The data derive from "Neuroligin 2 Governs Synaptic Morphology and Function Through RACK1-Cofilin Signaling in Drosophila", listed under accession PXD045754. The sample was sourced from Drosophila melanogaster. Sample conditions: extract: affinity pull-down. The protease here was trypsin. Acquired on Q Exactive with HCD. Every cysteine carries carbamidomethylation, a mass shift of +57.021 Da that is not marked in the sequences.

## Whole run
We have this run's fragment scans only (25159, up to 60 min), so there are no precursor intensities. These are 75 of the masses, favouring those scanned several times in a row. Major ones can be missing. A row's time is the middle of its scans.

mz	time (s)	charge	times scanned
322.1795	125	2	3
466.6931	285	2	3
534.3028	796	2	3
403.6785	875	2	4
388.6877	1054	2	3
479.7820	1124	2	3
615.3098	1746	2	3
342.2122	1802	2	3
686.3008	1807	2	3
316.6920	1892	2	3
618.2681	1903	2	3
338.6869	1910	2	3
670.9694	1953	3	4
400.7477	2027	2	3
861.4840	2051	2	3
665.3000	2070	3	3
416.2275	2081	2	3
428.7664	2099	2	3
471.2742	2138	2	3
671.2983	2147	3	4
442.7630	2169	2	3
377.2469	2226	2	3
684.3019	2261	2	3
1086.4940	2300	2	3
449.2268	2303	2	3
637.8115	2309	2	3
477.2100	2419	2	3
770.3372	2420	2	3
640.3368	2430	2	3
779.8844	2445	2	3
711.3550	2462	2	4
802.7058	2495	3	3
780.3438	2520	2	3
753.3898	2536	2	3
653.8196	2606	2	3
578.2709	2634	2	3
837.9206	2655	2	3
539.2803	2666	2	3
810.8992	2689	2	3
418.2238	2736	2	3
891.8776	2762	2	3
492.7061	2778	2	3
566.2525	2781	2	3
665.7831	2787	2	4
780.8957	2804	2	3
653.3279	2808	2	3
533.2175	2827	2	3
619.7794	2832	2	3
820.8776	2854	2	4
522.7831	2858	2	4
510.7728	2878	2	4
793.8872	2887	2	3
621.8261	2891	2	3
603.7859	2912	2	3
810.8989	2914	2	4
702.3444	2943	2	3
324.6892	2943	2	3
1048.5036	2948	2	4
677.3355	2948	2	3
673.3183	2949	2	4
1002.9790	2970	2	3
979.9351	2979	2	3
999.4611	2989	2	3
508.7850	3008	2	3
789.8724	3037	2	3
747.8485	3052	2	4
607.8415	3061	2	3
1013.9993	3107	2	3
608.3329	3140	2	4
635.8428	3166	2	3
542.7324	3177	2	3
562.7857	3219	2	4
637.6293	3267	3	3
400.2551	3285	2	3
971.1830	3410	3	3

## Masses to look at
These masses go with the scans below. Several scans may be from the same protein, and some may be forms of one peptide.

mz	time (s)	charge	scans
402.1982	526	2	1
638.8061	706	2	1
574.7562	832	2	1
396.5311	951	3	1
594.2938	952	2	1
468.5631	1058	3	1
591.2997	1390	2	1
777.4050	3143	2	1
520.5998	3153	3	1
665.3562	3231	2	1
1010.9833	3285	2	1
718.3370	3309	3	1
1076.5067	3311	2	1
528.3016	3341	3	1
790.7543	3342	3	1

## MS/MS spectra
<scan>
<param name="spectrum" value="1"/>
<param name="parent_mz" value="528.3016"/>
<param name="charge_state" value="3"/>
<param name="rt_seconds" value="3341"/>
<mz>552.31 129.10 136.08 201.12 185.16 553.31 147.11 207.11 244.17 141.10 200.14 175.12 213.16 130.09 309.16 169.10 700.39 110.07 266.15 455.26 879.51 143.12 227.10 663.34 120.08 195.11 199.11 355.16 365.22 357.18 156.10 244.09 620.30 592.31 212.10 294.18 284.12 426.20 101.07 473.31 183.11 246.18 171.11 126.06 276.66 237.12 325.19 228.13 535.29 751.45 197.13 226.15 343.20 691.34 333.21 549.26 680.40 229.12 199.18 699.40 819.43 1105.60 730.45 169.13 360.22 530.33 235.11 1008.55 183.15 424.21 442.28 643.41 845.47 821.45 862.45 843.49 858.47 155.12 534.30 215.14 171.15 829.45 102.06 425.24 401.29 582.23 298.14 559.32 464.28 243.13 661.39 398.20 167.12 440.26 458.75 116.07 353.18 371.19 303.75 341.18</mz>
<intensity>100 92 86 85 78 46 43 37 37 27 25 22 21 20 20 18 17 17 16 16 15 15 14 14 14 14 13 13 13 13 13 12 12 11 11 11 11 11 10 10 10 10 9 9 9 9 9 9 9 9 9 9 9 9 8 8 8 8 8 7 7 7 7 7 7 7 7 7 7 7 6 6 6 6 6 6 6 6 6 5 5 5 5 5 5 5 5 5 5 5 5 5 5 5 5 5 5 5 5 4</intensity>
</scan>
Fragment ions:
147.11: y1
244.17: y2
455.26: y4
228.13: y4++
552.31: y5
276.66: y5++
680.40: y6
751.45: y7
879.51: y9
440.26: y9++
1008.55: y10
1105.60: y11
553.31: y11++
213.16: b2
129.10: y1-H2O
130.09: y1-NH3
226.15: y2-H2O
341.18: y3-NH3
535.29: y5-NH3
185.16: a2
266.15: internal-PPA
294.18: internal-VPP
298.14: internal-APE
309.16: internal-PPN
355.16: internal-APEG
365.22: internal-VPPA
426.20: internal-PEGAA
549.26: internal-PPAPEG
102.06: Imm-E
Hits:
1) LVPPAPEGAAKPPNPK: confident, 99%

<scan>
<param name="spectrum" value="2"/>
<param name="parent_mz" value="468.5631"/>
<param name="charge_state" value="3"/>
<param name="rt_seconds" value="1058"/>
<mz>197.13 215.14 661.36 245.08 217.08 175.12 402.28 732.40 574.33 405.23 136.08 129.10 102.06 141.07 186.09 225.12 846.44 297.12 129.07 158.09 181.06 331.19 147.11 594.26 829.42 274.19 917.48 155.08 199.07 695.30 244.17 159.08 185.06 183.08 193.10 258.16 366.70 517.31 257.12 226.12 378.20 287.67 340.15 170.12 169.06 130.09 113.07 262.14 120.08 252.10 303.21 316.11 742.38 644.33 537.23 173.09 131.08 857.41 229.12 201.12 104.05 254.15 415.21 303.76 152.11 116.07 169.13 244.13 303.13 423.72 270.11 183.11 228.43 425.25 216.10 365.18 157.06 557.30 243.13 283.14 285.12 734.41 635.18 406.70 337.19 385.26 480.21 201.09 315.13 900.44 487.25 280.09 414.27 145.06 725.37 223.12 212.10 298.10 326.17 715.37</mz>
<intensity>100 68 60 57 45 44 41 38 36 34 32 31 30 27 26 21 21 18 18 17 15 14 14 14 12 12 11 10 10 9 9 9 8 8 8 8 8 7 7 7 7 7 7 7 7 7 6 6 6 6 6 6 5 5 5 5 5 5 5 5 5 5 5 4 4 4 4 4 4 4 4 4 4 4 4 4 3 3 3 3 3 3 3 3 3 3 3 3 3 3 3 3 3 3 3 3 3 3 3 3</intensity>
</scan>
Fragment ions:
175.12: y1
274.19: y2
402.28: y3
517.31: y4
574.33: y5
287.67: y5++
661.36: y6
331.19: y6++
732.40: y7
366.70: y7++
846.44: y8
423.72: y8++
917.48: y9
243.13: b2
158.09: y1-NH3
385.26: y3-NH3
557.30: y5-NH3
644.33: y6-NH3
715.37: y7-NH3
829.42: y8-NH3
415.21: y8-NH3++
225.12: b2-H2O
340.15: b3-H2O
102.06: a1
215.14: a2
216.10: internal-ASG
257.12: internal-ANA
297.12: internal-EAN-H2O
298.10: internal-DEA-H2O
315.13: internal-EAN
316.11: internal-DEA
Hits:
1) ELDEANASGDKVR: confident, 99%

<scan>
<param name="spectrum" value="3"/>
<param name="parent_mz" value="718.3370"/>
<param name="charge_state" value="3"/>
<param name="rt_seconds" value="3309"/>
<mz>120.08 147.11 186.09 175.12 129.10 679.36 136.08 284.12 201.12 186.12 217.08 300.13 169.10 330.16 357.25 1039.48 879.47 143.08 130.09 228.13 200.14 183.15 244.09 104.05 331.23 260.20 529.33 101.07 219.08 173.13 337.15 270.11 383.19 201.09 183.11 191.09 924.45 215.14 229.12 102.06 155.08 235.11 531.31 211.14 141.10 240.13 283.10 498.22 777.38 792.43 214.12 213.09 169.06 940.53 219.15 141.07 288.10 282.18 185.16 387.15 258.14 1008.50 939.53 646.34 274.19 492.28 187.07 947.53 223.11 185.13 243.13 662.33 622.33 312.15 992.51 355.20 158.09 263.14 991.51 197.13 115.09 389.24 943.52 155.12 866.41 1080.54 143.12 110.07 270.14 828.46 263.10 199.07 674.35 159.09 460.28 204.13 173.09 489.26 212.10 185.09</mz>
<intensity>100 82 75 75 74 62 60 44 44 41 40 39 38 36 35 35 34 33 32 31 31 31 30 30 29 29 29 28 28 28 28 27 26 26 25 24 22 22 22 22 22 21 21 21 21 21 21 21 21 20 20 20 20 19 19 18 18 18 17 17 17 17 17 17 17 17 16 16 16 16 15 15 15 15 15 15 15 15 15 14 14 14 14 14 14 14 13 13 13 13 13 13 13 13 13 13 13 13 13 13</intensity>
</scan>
Fragment ions:
175.12: y1
274.19: y2
622.33: y5
679.36: y6
792.43: y7
879.47: y8
1008.50: y9
219.08: b2
158.09: y1-NH3
662.33: y6-NH3
866.41: y17-H2O++
288.10: b3-H2O
191.09: a2
101.07: Imm-Q
102.06: Imm-E
104.05: Imm-M
120.08: Imm-F
Hits:
1) MSSPDGLDQAAAESLGNSFVR as its M+1 isotope: fairly confident, 90%

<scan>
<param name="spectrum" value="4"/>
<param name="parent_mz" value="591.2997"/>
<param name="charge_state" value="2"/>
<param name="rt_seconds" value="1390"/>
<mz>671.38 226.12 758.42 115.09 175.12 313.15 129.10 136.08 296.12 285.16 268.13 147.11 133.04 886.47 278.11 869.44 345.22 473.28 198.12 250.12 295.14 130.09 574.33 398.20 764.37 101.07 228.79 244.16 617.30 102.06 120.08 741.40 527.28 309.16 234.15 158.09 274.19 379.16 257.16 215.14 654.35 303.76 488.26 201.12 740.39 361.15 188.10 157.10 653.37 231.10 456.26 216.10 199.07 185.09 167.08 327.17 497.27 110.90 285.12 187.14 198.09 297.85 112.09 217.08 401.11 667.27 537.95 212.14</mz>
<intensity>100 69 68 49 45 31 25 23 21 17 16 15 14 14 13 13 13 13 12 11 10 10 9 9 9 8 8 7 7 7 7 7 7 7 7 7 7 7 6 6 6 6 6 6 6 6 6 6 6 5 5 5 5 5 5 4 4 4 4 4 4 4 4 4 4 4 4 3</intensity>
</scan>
Fragment ions:
175.12: y1
274.19: y2
345.22: y3
473.28: y4
574.33: y5
671.38: y6
758.42: y7
886.47: y8
199.07: b2
296.12: b3
158.09: y1-NH3
257.16: y2-NH3
456.26: y4-NH3
653.37: y6-H2O
654.35: y6-NH3
869.44: y8-NH3
278.11: b3-H2O
268.13: a3
157.10: internal-SP-CO
167.08: internal-SP-H2O
185.09: internal-SP
188.10: internal-QS-CO
198.12: internal-PQ-CO
216.10: internal-QS
226.12: internal-PQ
295.14: internal-SPQ-H2O
309.16: internal-PTQ-H2O
313.15: internal-SPQ
327.17: internal-PTQ
398.20: internal-PTQA
497.27: internal-PTQAV
101.07: Imm-Q
112.09: Imm-R-NH3
Hits:
1) [Gln->pyro-Glu]-QSPQSPTQAVR: confident, 99%

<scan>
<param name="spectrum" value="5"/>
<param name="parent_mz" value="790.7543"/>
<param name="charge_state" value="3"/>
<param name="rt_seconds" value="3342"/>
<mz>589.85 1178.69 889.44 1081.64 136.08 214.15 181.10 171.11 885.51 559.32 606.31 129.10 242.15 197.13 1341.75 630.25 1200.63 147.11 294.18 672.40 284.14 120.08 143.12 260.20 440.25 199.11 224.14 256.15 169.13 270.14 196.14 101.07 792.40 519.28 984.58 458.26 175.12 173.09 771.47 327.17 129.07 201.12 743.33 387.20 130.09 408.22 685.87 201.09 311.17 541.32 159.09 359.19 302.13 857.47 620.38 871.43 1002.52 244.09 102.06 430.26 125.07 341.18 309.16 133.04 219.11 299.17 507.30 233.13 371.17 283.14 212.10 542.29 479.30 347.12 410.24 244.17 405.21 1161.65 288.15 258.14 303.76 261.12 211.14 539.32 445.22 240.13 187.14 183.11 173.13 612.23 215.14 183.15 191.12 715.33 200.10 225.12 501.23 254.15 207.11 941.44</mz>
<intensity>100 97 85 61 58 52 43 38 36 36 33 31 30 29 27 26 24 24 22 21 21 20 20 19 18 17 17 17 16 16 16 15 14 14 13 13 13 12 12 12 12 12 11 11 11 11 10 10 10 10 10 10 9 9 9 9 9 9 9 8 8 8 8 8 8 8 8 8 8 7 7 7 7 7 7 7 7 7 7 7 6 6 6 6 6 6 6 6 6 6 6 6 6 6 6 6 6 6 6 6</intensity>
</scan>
Fragment ions:
147.11: y1
260.20: y2
519.28: y5
606.31: y6
792.40: y7
889.44: y8
445.22: y8++
1002.52: y9
1200.63: y11
171.11: b2
258.14: b3
458.26: b5
857.47: b9
129.10: y1-H2O
130.09: y1-NH3
871.43: y8-H2O
240.13: b3-H2O
327.17: b4-H2O
440.25: b5-H2O
539.32: b6-H2O
143.12: a2
430.26: a5
270.14: internal-SSI-H2O
288.15: internal-SSI
299.17: internal-VAQ
302.13: internal-TAE
347.12: internal-SGSD
359.19: internal-ASSI
630.25: internal-PWSGSD
101.07: Imm-Q
102.06: Imm-E
159.09: Imm-W
Hits:
1) VASSIVAQTAEIPTLPWSGSDLK: confident, 99%

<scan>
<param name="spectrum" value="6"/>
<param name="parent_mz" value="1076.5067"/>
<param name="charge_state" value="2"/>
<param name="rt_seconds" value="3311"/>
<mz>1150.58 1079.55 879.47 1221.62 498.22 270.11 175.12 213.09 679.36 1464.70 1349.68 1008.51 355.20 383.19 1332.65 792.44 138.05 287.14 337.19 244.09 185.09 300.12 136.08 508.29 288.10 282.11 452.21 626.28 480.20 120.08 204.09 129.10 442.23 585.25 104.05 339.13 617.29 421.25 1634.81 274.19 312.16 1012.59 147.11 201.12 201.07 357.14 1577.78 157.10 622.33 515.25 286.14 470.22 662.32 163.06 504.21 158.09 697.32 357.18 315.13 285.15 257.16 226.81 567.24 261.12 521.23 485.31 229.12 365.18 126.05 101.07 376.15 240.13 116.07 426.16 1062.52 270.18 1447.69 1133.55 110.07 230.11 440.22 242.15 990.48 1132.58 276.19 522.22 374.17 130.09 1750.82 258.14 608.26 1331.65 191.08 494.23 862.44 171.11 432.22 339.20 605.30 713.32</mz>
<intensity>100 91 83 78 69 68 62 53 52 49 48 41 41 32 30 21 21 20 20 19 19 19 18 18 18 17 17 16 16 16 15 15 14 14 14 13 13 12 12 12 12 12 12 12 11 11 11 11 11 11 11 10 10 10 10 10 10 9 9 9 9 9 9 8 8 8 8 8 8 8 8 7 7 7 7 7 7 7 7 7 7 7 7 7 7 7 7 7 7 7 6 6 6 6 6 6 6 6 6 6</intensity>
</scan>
Fragment ions:
175.12: y1
274.19: y2
421.25: y3
508.29: y4
622.33: y5
679.36: y6
792.44: y7
879.47: y8
1008.51: y9
1079.55: y10
1150.58: y11
1221.62: y12
1349.68: y13
1464.70: y14
1577.78: y15
1634.81: y16
158.09: y1-NH3
257.16: y2-NH3
605.30: y5-NH3
862.44: y8-NH3
1062.52: y10-NH3
1132.58: y11-H2O
1133.55: y11-NH3
1332.65: y13-NH3
1447.69: y14-NH3
201.07: b2-H2O
288.10: b3-H2O
191.08: a2
157.10: internal-SP-CO
171.11: internal-GL
185.09: internal-SP
201.12: internal-SL
213.09: internal-PD
229.12: internal-LD
240.13: internal-SLG-H2O
244.09: internal-DQ
258.14: internal-SLG
270.11: internal-PDG
282.11: internal-SPD-H2O
285.15: internal-LGN
286.14: internal-DGL
300.12: internal-SPD
315.13: internal-DQA
357.14: internal-SPDG
357.18: internal-LDQ
383.19: internal-PDGL
498.22: internal-PDGLD
626.28: internal-PDGLDQ
101.07: Imm-Q
104.05: Imm-M
120.08: Imm-F
Hits:
1) MSSPDGLDQAAAESLGNSFVR: confident, 99%

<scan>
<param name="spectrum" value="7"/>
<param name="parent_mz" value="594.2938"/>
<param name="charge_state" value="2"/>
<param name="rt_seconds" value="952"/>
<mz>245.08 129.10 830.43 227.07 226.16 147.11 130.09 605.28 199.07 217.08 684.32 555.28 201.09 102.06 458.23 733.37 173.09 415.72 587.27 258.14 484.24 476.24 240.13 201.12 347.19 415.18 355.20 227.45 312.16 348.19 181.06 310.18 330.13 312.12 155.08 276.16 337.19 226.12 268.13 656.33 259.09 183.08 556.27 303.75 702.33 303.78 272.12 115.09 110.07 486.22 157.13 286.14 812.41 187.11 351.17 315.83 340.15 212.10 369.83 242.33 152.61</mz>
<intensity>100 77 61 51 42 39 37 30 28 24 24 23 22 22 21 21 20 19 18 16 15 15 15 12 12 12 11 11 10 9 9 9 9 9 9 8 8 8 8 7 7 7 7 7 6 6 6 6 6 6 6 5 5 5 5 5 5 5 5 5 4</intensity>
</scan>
Fragment ions:
147.11: y1
276.16: y2
347.19: y3
476.24: y4
605.28: y5
733.37: y6
830.43: y7
415.72: y7++
245.08: b2
129.10: y1-H2O
130.09: y1-NH3
258.14: y2-H2O
458.23: y4-H2O
587.27: y5-H2O
227.07: b2-H2O
340.15: b3-H2O
102.06: a1
217.08: a2
173.09: internal-EA-CO
183.08: internal-EA-H2O
201.09: internal-EA
226.16: internal-PK
259.09: internal-EE
312.12: internal-EEA-H2O
330.13: internal-EEA
337.19: internal-PKE-H2O
355.20: internal-PKE
484.24: internal-PKEE
555.28: internal-PKEEA
684.32: internal-PKEEAE
Hits:
1) EDIPKEEAEK: confident, 99%

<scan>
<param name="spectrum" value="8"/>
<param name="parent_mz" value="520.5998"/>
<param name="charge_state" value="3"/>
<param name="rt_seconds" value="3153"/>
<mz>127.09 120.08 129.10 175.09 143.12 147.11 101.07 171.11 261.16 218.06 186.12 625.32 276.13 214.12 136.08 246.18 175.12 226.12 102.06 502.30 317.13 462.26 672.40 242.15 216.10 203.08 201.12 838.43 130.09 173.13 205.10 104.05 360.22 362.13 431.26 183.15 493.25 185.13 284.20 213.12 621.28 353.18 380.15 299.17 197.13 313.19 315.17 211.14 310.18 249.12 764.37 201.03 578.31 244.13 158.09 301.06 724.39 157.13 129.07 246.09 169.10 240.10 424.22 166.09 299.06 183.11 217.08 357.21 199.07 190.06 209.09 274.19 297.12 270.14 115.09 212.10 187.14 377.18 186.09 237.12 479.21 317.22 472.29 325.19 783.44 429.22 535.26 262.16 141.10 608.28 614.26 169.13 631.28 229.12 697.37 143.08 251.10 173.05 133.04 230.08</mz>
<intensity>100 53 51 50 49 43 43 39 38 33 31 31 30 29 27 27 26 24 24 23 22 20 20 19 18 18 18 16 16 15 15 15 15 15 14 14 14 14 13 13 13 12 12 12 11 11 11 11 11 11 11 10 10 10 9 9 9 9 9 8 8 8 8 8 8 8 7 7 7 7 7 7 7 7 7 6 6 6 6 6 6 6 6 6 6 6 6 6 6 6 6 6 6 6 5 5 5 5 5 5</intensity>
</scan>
Fragment ions:
147.11: y1
261.16: y2
360.22: y3
431.26: y4
502.30: y5
672.40: y7
218.06: b2
317.13: b3
631.28: b6
129.10: y1-H2O
130.09: y1-NH3
244.13: y2-NH3
783.44: y8-NH3
614.26: b6-NH3
190.06: a2
101.07: Imm-Q
102.06: Imm-E
133.04: Imm-C(cam)
Hits:
1) GCVTNVEQGLAAVNK: confident, 99%

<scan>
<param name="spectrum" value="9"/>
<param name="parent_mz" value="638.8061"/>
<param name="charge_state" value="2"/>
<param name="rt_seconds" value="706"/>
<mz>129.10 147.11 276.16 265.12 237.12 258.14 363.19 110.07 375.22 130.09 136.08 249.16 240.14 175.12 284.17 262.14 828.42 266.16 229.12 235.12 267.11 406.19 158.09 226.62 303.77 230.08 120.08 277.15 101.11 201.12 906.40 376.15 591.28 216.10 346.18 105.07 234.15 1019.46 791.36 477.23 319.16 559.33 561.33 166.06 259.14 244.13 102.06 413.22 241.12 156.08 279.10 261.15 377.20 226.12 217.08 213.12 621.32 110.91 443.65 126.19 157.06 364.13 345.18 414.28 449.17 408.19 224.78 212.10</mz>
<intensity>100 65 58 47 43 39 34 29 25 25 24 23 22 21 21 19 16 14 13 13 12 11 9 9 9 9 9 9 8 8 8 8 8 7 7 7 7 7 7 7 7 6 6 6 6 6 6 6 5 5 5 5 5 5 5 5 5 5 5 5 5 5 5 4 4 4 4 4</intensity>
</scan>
Fragment ions:
147.11: y1
262.14: y2
319.16: y3
406.19: y4
477.23: y5
591.28: y6
791.36: y8
906.40: y9
1019.46: y10
258.14: b2
129.10: y1-H2O
130.09: y1-NH3
244.13: y2-H2O
240.14: b2-H2O
241.12: b2-NH3
101.11: a1
216.10: internal-ASG
102.06: Imm-E
Hits:
1) KELDEANASGDK: confident, 99%

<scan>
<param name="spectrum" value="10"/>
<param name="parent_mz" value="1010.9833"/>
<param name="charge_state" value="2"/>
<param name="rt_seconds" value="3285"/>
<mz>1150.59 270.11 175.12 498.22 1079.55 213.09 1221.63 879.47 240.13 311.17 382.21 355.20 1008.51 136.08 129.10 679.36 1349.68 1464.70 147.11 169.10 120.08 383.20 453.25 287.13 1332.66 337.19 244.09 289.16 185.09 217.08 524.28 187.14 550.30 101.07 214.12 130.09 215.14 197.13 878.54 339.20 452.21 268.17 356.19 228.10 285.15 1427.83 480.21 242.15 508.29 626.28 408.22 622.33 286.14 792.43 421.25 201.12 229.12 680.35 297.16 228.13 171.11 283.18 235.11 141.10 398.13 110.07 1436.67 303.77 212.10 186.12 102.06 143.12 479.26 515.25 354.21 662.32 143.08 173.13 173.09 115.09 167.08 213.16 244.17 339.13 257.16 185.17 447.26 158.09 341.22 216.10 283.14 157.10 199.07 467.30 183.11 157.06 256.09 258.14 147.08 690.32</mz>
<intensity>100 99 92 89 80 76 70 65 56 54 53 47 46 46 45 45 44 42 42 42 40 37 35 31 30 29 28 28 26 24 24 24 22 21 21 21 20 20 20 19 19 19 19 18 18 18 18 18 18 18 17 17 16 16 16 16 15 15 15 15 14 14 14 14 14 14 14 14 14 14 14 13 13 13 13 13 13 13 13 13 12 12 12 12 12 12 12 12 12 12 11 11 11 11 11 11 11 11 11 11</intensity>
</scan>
Compared with scan 6, this peptide measures about 131.05 Da lighter. Recurring here: scan 6's y7, y8, y9, y10, y11, y12, y13 and y14.
Fragment ions:
175.12: y1
421.25: y3
508.29: y4
622.33: y5
679.36: y6
792.43: y7
879.47: y8
1008.51: y9
1079.55: y10
1150.59: y11
1221.63: y12
1349.68: y13
1464.70: y14
158.09: y1-NH3
257.16: y2-NH3
662.32: y6-NH3
1332.66: y13-NH3
157.06: b2-H2O
147.08: a2
214.12: internal-AAA
240.13: internal-SLG-H2O
258.14: internal-SLG
270.11: internal-PDG
285.15: internal-LGN
286.14: internal-DGL
383.20: internal-PDGL
498.22: internal-PDGLD
626.28: internal-PDGLDQ
101.07: Imm-Q
102.06: Imm-E
120.08: Imm-F
Hits:
1) SSPDGLDQAAAESLGNSFVR: confident, 99%

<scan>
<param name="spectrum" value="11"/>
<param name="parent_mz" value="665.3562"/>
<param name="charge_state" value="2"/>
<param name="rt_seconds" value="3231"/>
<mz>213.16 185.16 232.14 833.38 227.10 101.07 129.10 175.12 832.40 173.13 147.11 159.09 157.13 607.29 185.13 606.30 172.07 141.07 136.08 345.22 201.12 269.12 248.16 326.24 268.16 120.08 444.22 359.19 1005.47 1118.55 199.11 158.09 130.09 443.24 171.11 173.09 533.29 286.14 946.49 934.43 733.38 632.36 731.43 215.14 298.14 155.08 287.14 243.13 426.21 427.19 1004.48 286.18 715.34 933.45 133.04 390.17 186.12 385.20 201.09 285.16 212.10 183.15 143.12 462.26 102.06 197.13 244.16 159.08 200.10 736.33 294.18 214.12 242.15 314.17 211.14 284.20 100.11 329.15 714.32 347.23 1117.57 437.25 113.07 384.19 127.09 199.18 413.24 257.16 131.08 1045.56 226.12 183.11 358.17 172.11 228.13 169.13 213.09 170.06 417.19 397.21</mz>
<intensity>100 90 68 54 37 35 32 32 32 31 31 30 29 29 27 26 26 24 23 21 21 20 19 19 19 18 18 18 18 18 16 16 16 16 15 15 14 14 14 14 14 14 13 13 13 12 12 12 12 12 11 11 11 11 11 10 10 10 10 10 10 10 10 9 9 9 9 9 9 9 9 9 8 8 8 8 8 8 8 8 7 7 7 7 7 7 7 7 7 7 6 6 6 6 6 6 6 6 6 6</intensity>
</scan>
Fragment ions:
175.12: y1
232.14: y2
443.24: y4
606.30: y5
832.40: y7
933.45: y8
1004.48: y9
1117.57: y10
213.16: b2
326.24: b3
158.09: y1-NH3
426.21: y4-NH3
185.16: a2
268.16: internal-LAT-H2O
269.12: internal-PNG
284.20: internal-VLA
286.18: internal-LAT
390.17: internal-PEY
102.06: Imm-E
136.08: Imm-Y
Hits:
1) IVLATPEYPNGR: fairly confident, 90%
Another precursor seems to contribute: GTQAEIVVADVTK, 2+, precursor 665.86. Ions: y1 147.11, b2 159.08, y2 248.16, b3 287.14, y3 347.23, b4 358.17, y5 533.29, y6 632.36, y7 731.43

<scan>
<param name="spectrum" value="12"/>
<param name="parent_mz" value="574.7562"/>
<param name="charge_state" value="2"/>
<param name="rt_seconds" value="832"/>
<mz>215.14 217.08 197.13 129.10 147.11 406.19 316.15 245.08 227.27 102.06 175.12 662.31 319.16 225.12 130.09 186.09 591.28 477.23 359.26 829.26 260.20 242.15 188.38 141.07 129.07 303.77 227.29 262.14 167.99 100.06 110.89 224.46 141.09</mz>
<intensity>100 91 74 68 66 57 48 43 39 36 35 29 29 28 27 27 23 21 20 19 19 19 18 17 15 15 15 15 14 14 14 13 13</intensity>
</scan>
Against scan 9, this peptide measures about 128.10 Da lighter. The peaks in common include scan 9's y1, y2, y3, y4, y5 and y6.
Fragment ions:
147.11: y1
262.14: y2
319.16: y3
406.19: y4
477.23: y5
591.28: y6
662.31: y7
129.10: y1-H2O
130.09: y1-NH3
225.12: b2-H2O
102.06: a1
215.14: a2
Hits:
1) ELDEANASGDK: confident, 99%

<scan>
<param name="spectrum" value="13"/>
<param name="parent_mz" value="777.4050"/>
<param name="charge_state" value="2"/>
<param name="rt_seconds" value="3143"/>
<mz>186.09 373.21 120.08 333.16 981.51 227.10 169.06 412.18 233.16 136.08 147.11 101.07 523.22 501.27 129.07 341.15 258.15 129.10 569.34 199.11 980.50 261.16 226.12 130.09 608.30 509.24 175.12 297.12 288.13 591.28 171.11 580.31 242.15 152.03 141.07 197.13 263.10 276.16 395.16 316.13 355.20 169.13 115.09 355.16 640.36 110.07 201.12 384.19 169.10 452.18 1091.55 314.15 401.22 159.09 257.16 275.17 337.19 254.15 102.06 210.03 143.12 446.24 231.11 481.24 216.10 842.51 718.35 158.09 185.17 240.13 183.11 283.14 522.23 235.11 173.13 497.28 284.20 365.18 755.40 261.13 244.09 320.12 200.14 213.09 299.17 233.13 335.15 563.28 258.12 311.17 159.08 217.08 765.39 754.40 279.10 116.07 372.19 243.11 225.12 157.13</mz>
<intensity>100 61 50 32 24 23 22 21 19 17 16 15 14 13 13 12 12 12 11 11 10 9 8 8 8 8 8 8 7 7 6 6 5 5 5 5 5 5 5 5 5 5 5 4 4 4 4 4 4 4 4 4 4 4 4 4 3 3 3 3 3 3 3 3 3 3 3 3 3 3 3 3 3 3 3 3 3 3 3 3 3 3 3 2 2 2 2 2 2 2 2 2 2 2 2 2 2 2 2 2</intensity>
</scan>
Fragment ions:
147.11: y1
276.16: y2
373.21: y3
640.36: y6
754.40: y7
980.50: y9
186.09: b2
333.16: b3
446.24: b4
129.10: y1-H2O
130.09: y1-NH3
258.15: y2-H2O
355.20: y3-H2O
169.06: b2-NH3
316.13: b3-NH3
158.09: a2
169.10: internal-AP
169.13: internal-PV-CO
197.13: internal-PV
199.11: internal-PE-CO
216.10: internal-EN-CO
226.12: internal-QP
227.10: internal-PE
233.16: internal-FL-CO
242.15: internal-LQ
244.09: internal-EN
261.16: internal-FL
283.14: internal-NAP
341.15: internal-PEN
355.16: internal-QPE
412.18: internal-PENA
509.24: internal-PENAP
608.30: internal-PENAPV
101.07: Imm-Q
102.06: Imm-E
120.08: Imm-F
Hits:
1) GQFLQPENAPVPEK: confident, 99%

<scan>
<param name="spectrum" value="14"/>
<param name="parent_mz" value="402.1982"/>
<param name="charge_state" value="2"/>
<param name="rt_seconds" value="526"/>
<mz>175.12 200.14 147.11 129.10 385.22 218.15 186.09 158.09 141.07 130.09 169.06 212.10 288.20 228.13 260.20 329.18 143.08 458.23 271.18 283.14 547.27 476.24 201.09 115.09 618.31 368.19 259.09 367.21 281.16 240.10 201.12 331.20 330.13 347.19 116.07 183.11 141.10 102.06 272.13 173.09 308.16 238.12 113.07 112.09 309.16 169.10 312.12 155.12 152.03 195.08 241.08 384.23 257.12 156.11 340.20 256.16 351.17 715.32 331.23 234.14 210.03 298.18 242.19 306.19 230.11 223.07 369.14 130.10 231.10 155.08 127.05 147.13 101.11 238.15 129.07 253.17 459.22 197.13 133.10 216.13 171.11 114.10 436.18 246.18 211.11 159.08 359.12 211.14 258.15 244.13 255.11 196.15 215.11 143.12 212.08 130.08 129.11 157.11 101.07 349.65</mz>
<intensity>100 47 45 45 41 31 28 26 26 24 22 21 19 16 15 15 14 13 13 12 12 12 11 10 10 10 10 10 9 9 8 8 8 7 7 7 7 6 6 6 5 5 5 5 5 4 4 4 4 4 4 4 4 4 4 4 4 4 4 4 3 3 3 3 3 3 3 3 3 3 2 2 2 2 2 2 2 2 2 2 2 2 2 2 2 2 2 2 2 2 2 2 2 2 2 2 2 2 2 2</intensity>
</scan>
Fragment ions:
147.11: y1
218.15: y2
347.19: y3
476.24: y4
547.27: y5
618.31: y6
186.09: b2
257.12: b3
129.10: y1-H2O
130.09: y1-NH3
200.14: y2-H2O
201.12: y2-NH3
329.18: y3-H2O
458.23: y4-H2O
715.32: y7-NH3
169.06: b2-NH3
240.10: b3-NH3
158.09: a2
272.13: internal-AAE
312.12: internal-AEE-H2O
330.13: internal-AEE
101.11: Imm-K
102.06: Imm-E
Hits:
1) ANAAEEAK: confident, 99%

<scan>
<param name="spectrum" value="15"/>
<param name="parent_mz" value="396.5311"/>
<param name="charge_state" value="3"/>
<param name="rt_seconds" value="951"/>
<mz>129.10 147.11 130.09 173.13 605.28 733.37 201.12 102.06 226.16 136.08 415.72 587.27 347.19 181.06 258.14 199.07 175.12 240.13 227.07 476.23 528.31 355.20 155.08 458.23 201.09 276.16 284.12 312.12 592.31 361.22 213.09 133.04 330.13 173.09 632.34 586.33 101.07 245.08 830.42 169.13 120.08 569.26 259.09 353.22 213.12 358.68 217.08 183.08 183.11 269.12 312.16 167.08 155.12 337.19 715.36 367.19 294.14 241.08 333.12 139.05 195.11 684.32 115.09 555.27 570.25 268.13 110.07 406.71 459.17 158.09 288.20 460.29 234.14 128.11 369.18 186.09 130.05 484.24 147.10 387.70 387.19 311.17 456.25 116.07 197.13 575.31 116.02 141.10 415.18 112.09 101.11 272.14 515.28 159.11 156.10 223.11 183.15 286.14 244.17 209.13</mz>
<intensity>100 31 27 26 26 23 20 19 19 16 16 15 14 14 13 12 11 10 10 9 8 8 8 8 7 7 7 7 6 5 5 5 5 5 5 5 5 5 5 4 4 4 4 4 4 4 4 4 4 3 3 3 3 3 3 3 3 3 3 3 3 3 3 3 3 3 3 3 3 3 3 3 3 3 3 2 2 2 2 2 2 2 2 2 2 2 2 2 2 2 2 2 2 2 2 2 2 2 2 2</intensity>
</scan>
The same neutral mass as scan 7, in a different charge state and at about the same time. Recurring here: scan 7's y1, y2, y3, y4, y5, y6, y7 and y7++.
Fragment ions:
147.11: y1
276.16: y2
347.19: y3
476.23: y4
605.28: y5
733.37: y6
367.19: y6++
830.42: y7
415.72: y7++
245.08: b2
129.10: y1-H2O
130.09: y1-NH3
258.14: y2-H2O
458.23: y4-H2O
587.27: y5-H2O
715.36: y6-H2O
358.68: y6-NH3++
406.71: y7-H2O++
227.07: b2-H2O
102.06: a1
217.08: a2
312.12: internal-EEA-H2O
330.13: internal-EEA
337.19: internal-PKE-H2O
355.20: internal-PKE
387.19: internal-KEE
484.24: internal-PKEE
555.27: internal-PKEEA
684.32: internal-PKEEAE
101.11: Imm-K
Hits:
1) EDIPKEEAEK: confident, 99%

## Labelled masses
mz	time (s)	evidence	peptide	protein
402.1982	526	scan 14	ANAAEEAK	Acc
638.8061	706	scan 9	KELDEANASGDK	Acc
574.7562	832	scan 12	ELDEANASGDK	Acc
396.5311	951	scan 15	EDIPKEEAEK	mRpL12
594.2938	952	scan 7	EDIPKEEAEK	mRpL12
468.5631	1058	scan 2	ELDEANASGDKVR	Acc
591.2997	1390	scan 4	[Gln->pyro-Glu]-QSPQSPTQAVR	Acc
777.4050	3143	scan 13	GQFLQPENAPVPEK	Acc
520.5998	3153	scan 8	GCVTNVEQGLAAVNK	Acc
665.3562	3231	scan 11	IVLATPEYPNGR	Acc
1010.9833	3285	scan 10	SSPDGLDQAAAESLGNSFVR	Acc
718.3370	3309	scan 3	MSSPDGLDQAAAESLGNSFVR as its M+1 isotope	Acc
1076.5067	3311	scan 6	MSSPDGLDQAAAESLGNSFVR	Acc
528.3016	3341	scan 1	LVPPAPEGAAKPPNPK	mRpL12
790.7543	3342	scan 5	VASSIVAQTAEIPTLPWSGSDLK	Acc

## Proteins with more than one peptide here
- Scans 1, 7 and 15: 2 peptides of GM03767p (mRpL12, Q9VSR5). These scans cover residues 36-51 and 158-167 of its 182 residues.
- Scans 2, 3, 4, 5, 6, 8, 9, 10, 11, 12, 13 and 14: 11 peptides of Acetyl-CoA carboxylase, isoform A (Acc, A1Z784). These scans cover residues 386-408, 426-440, 971-984, 1332-1352, 1419-1426, 1650-1660, 1795-1806 and 2280-2293 of its 2482 residues.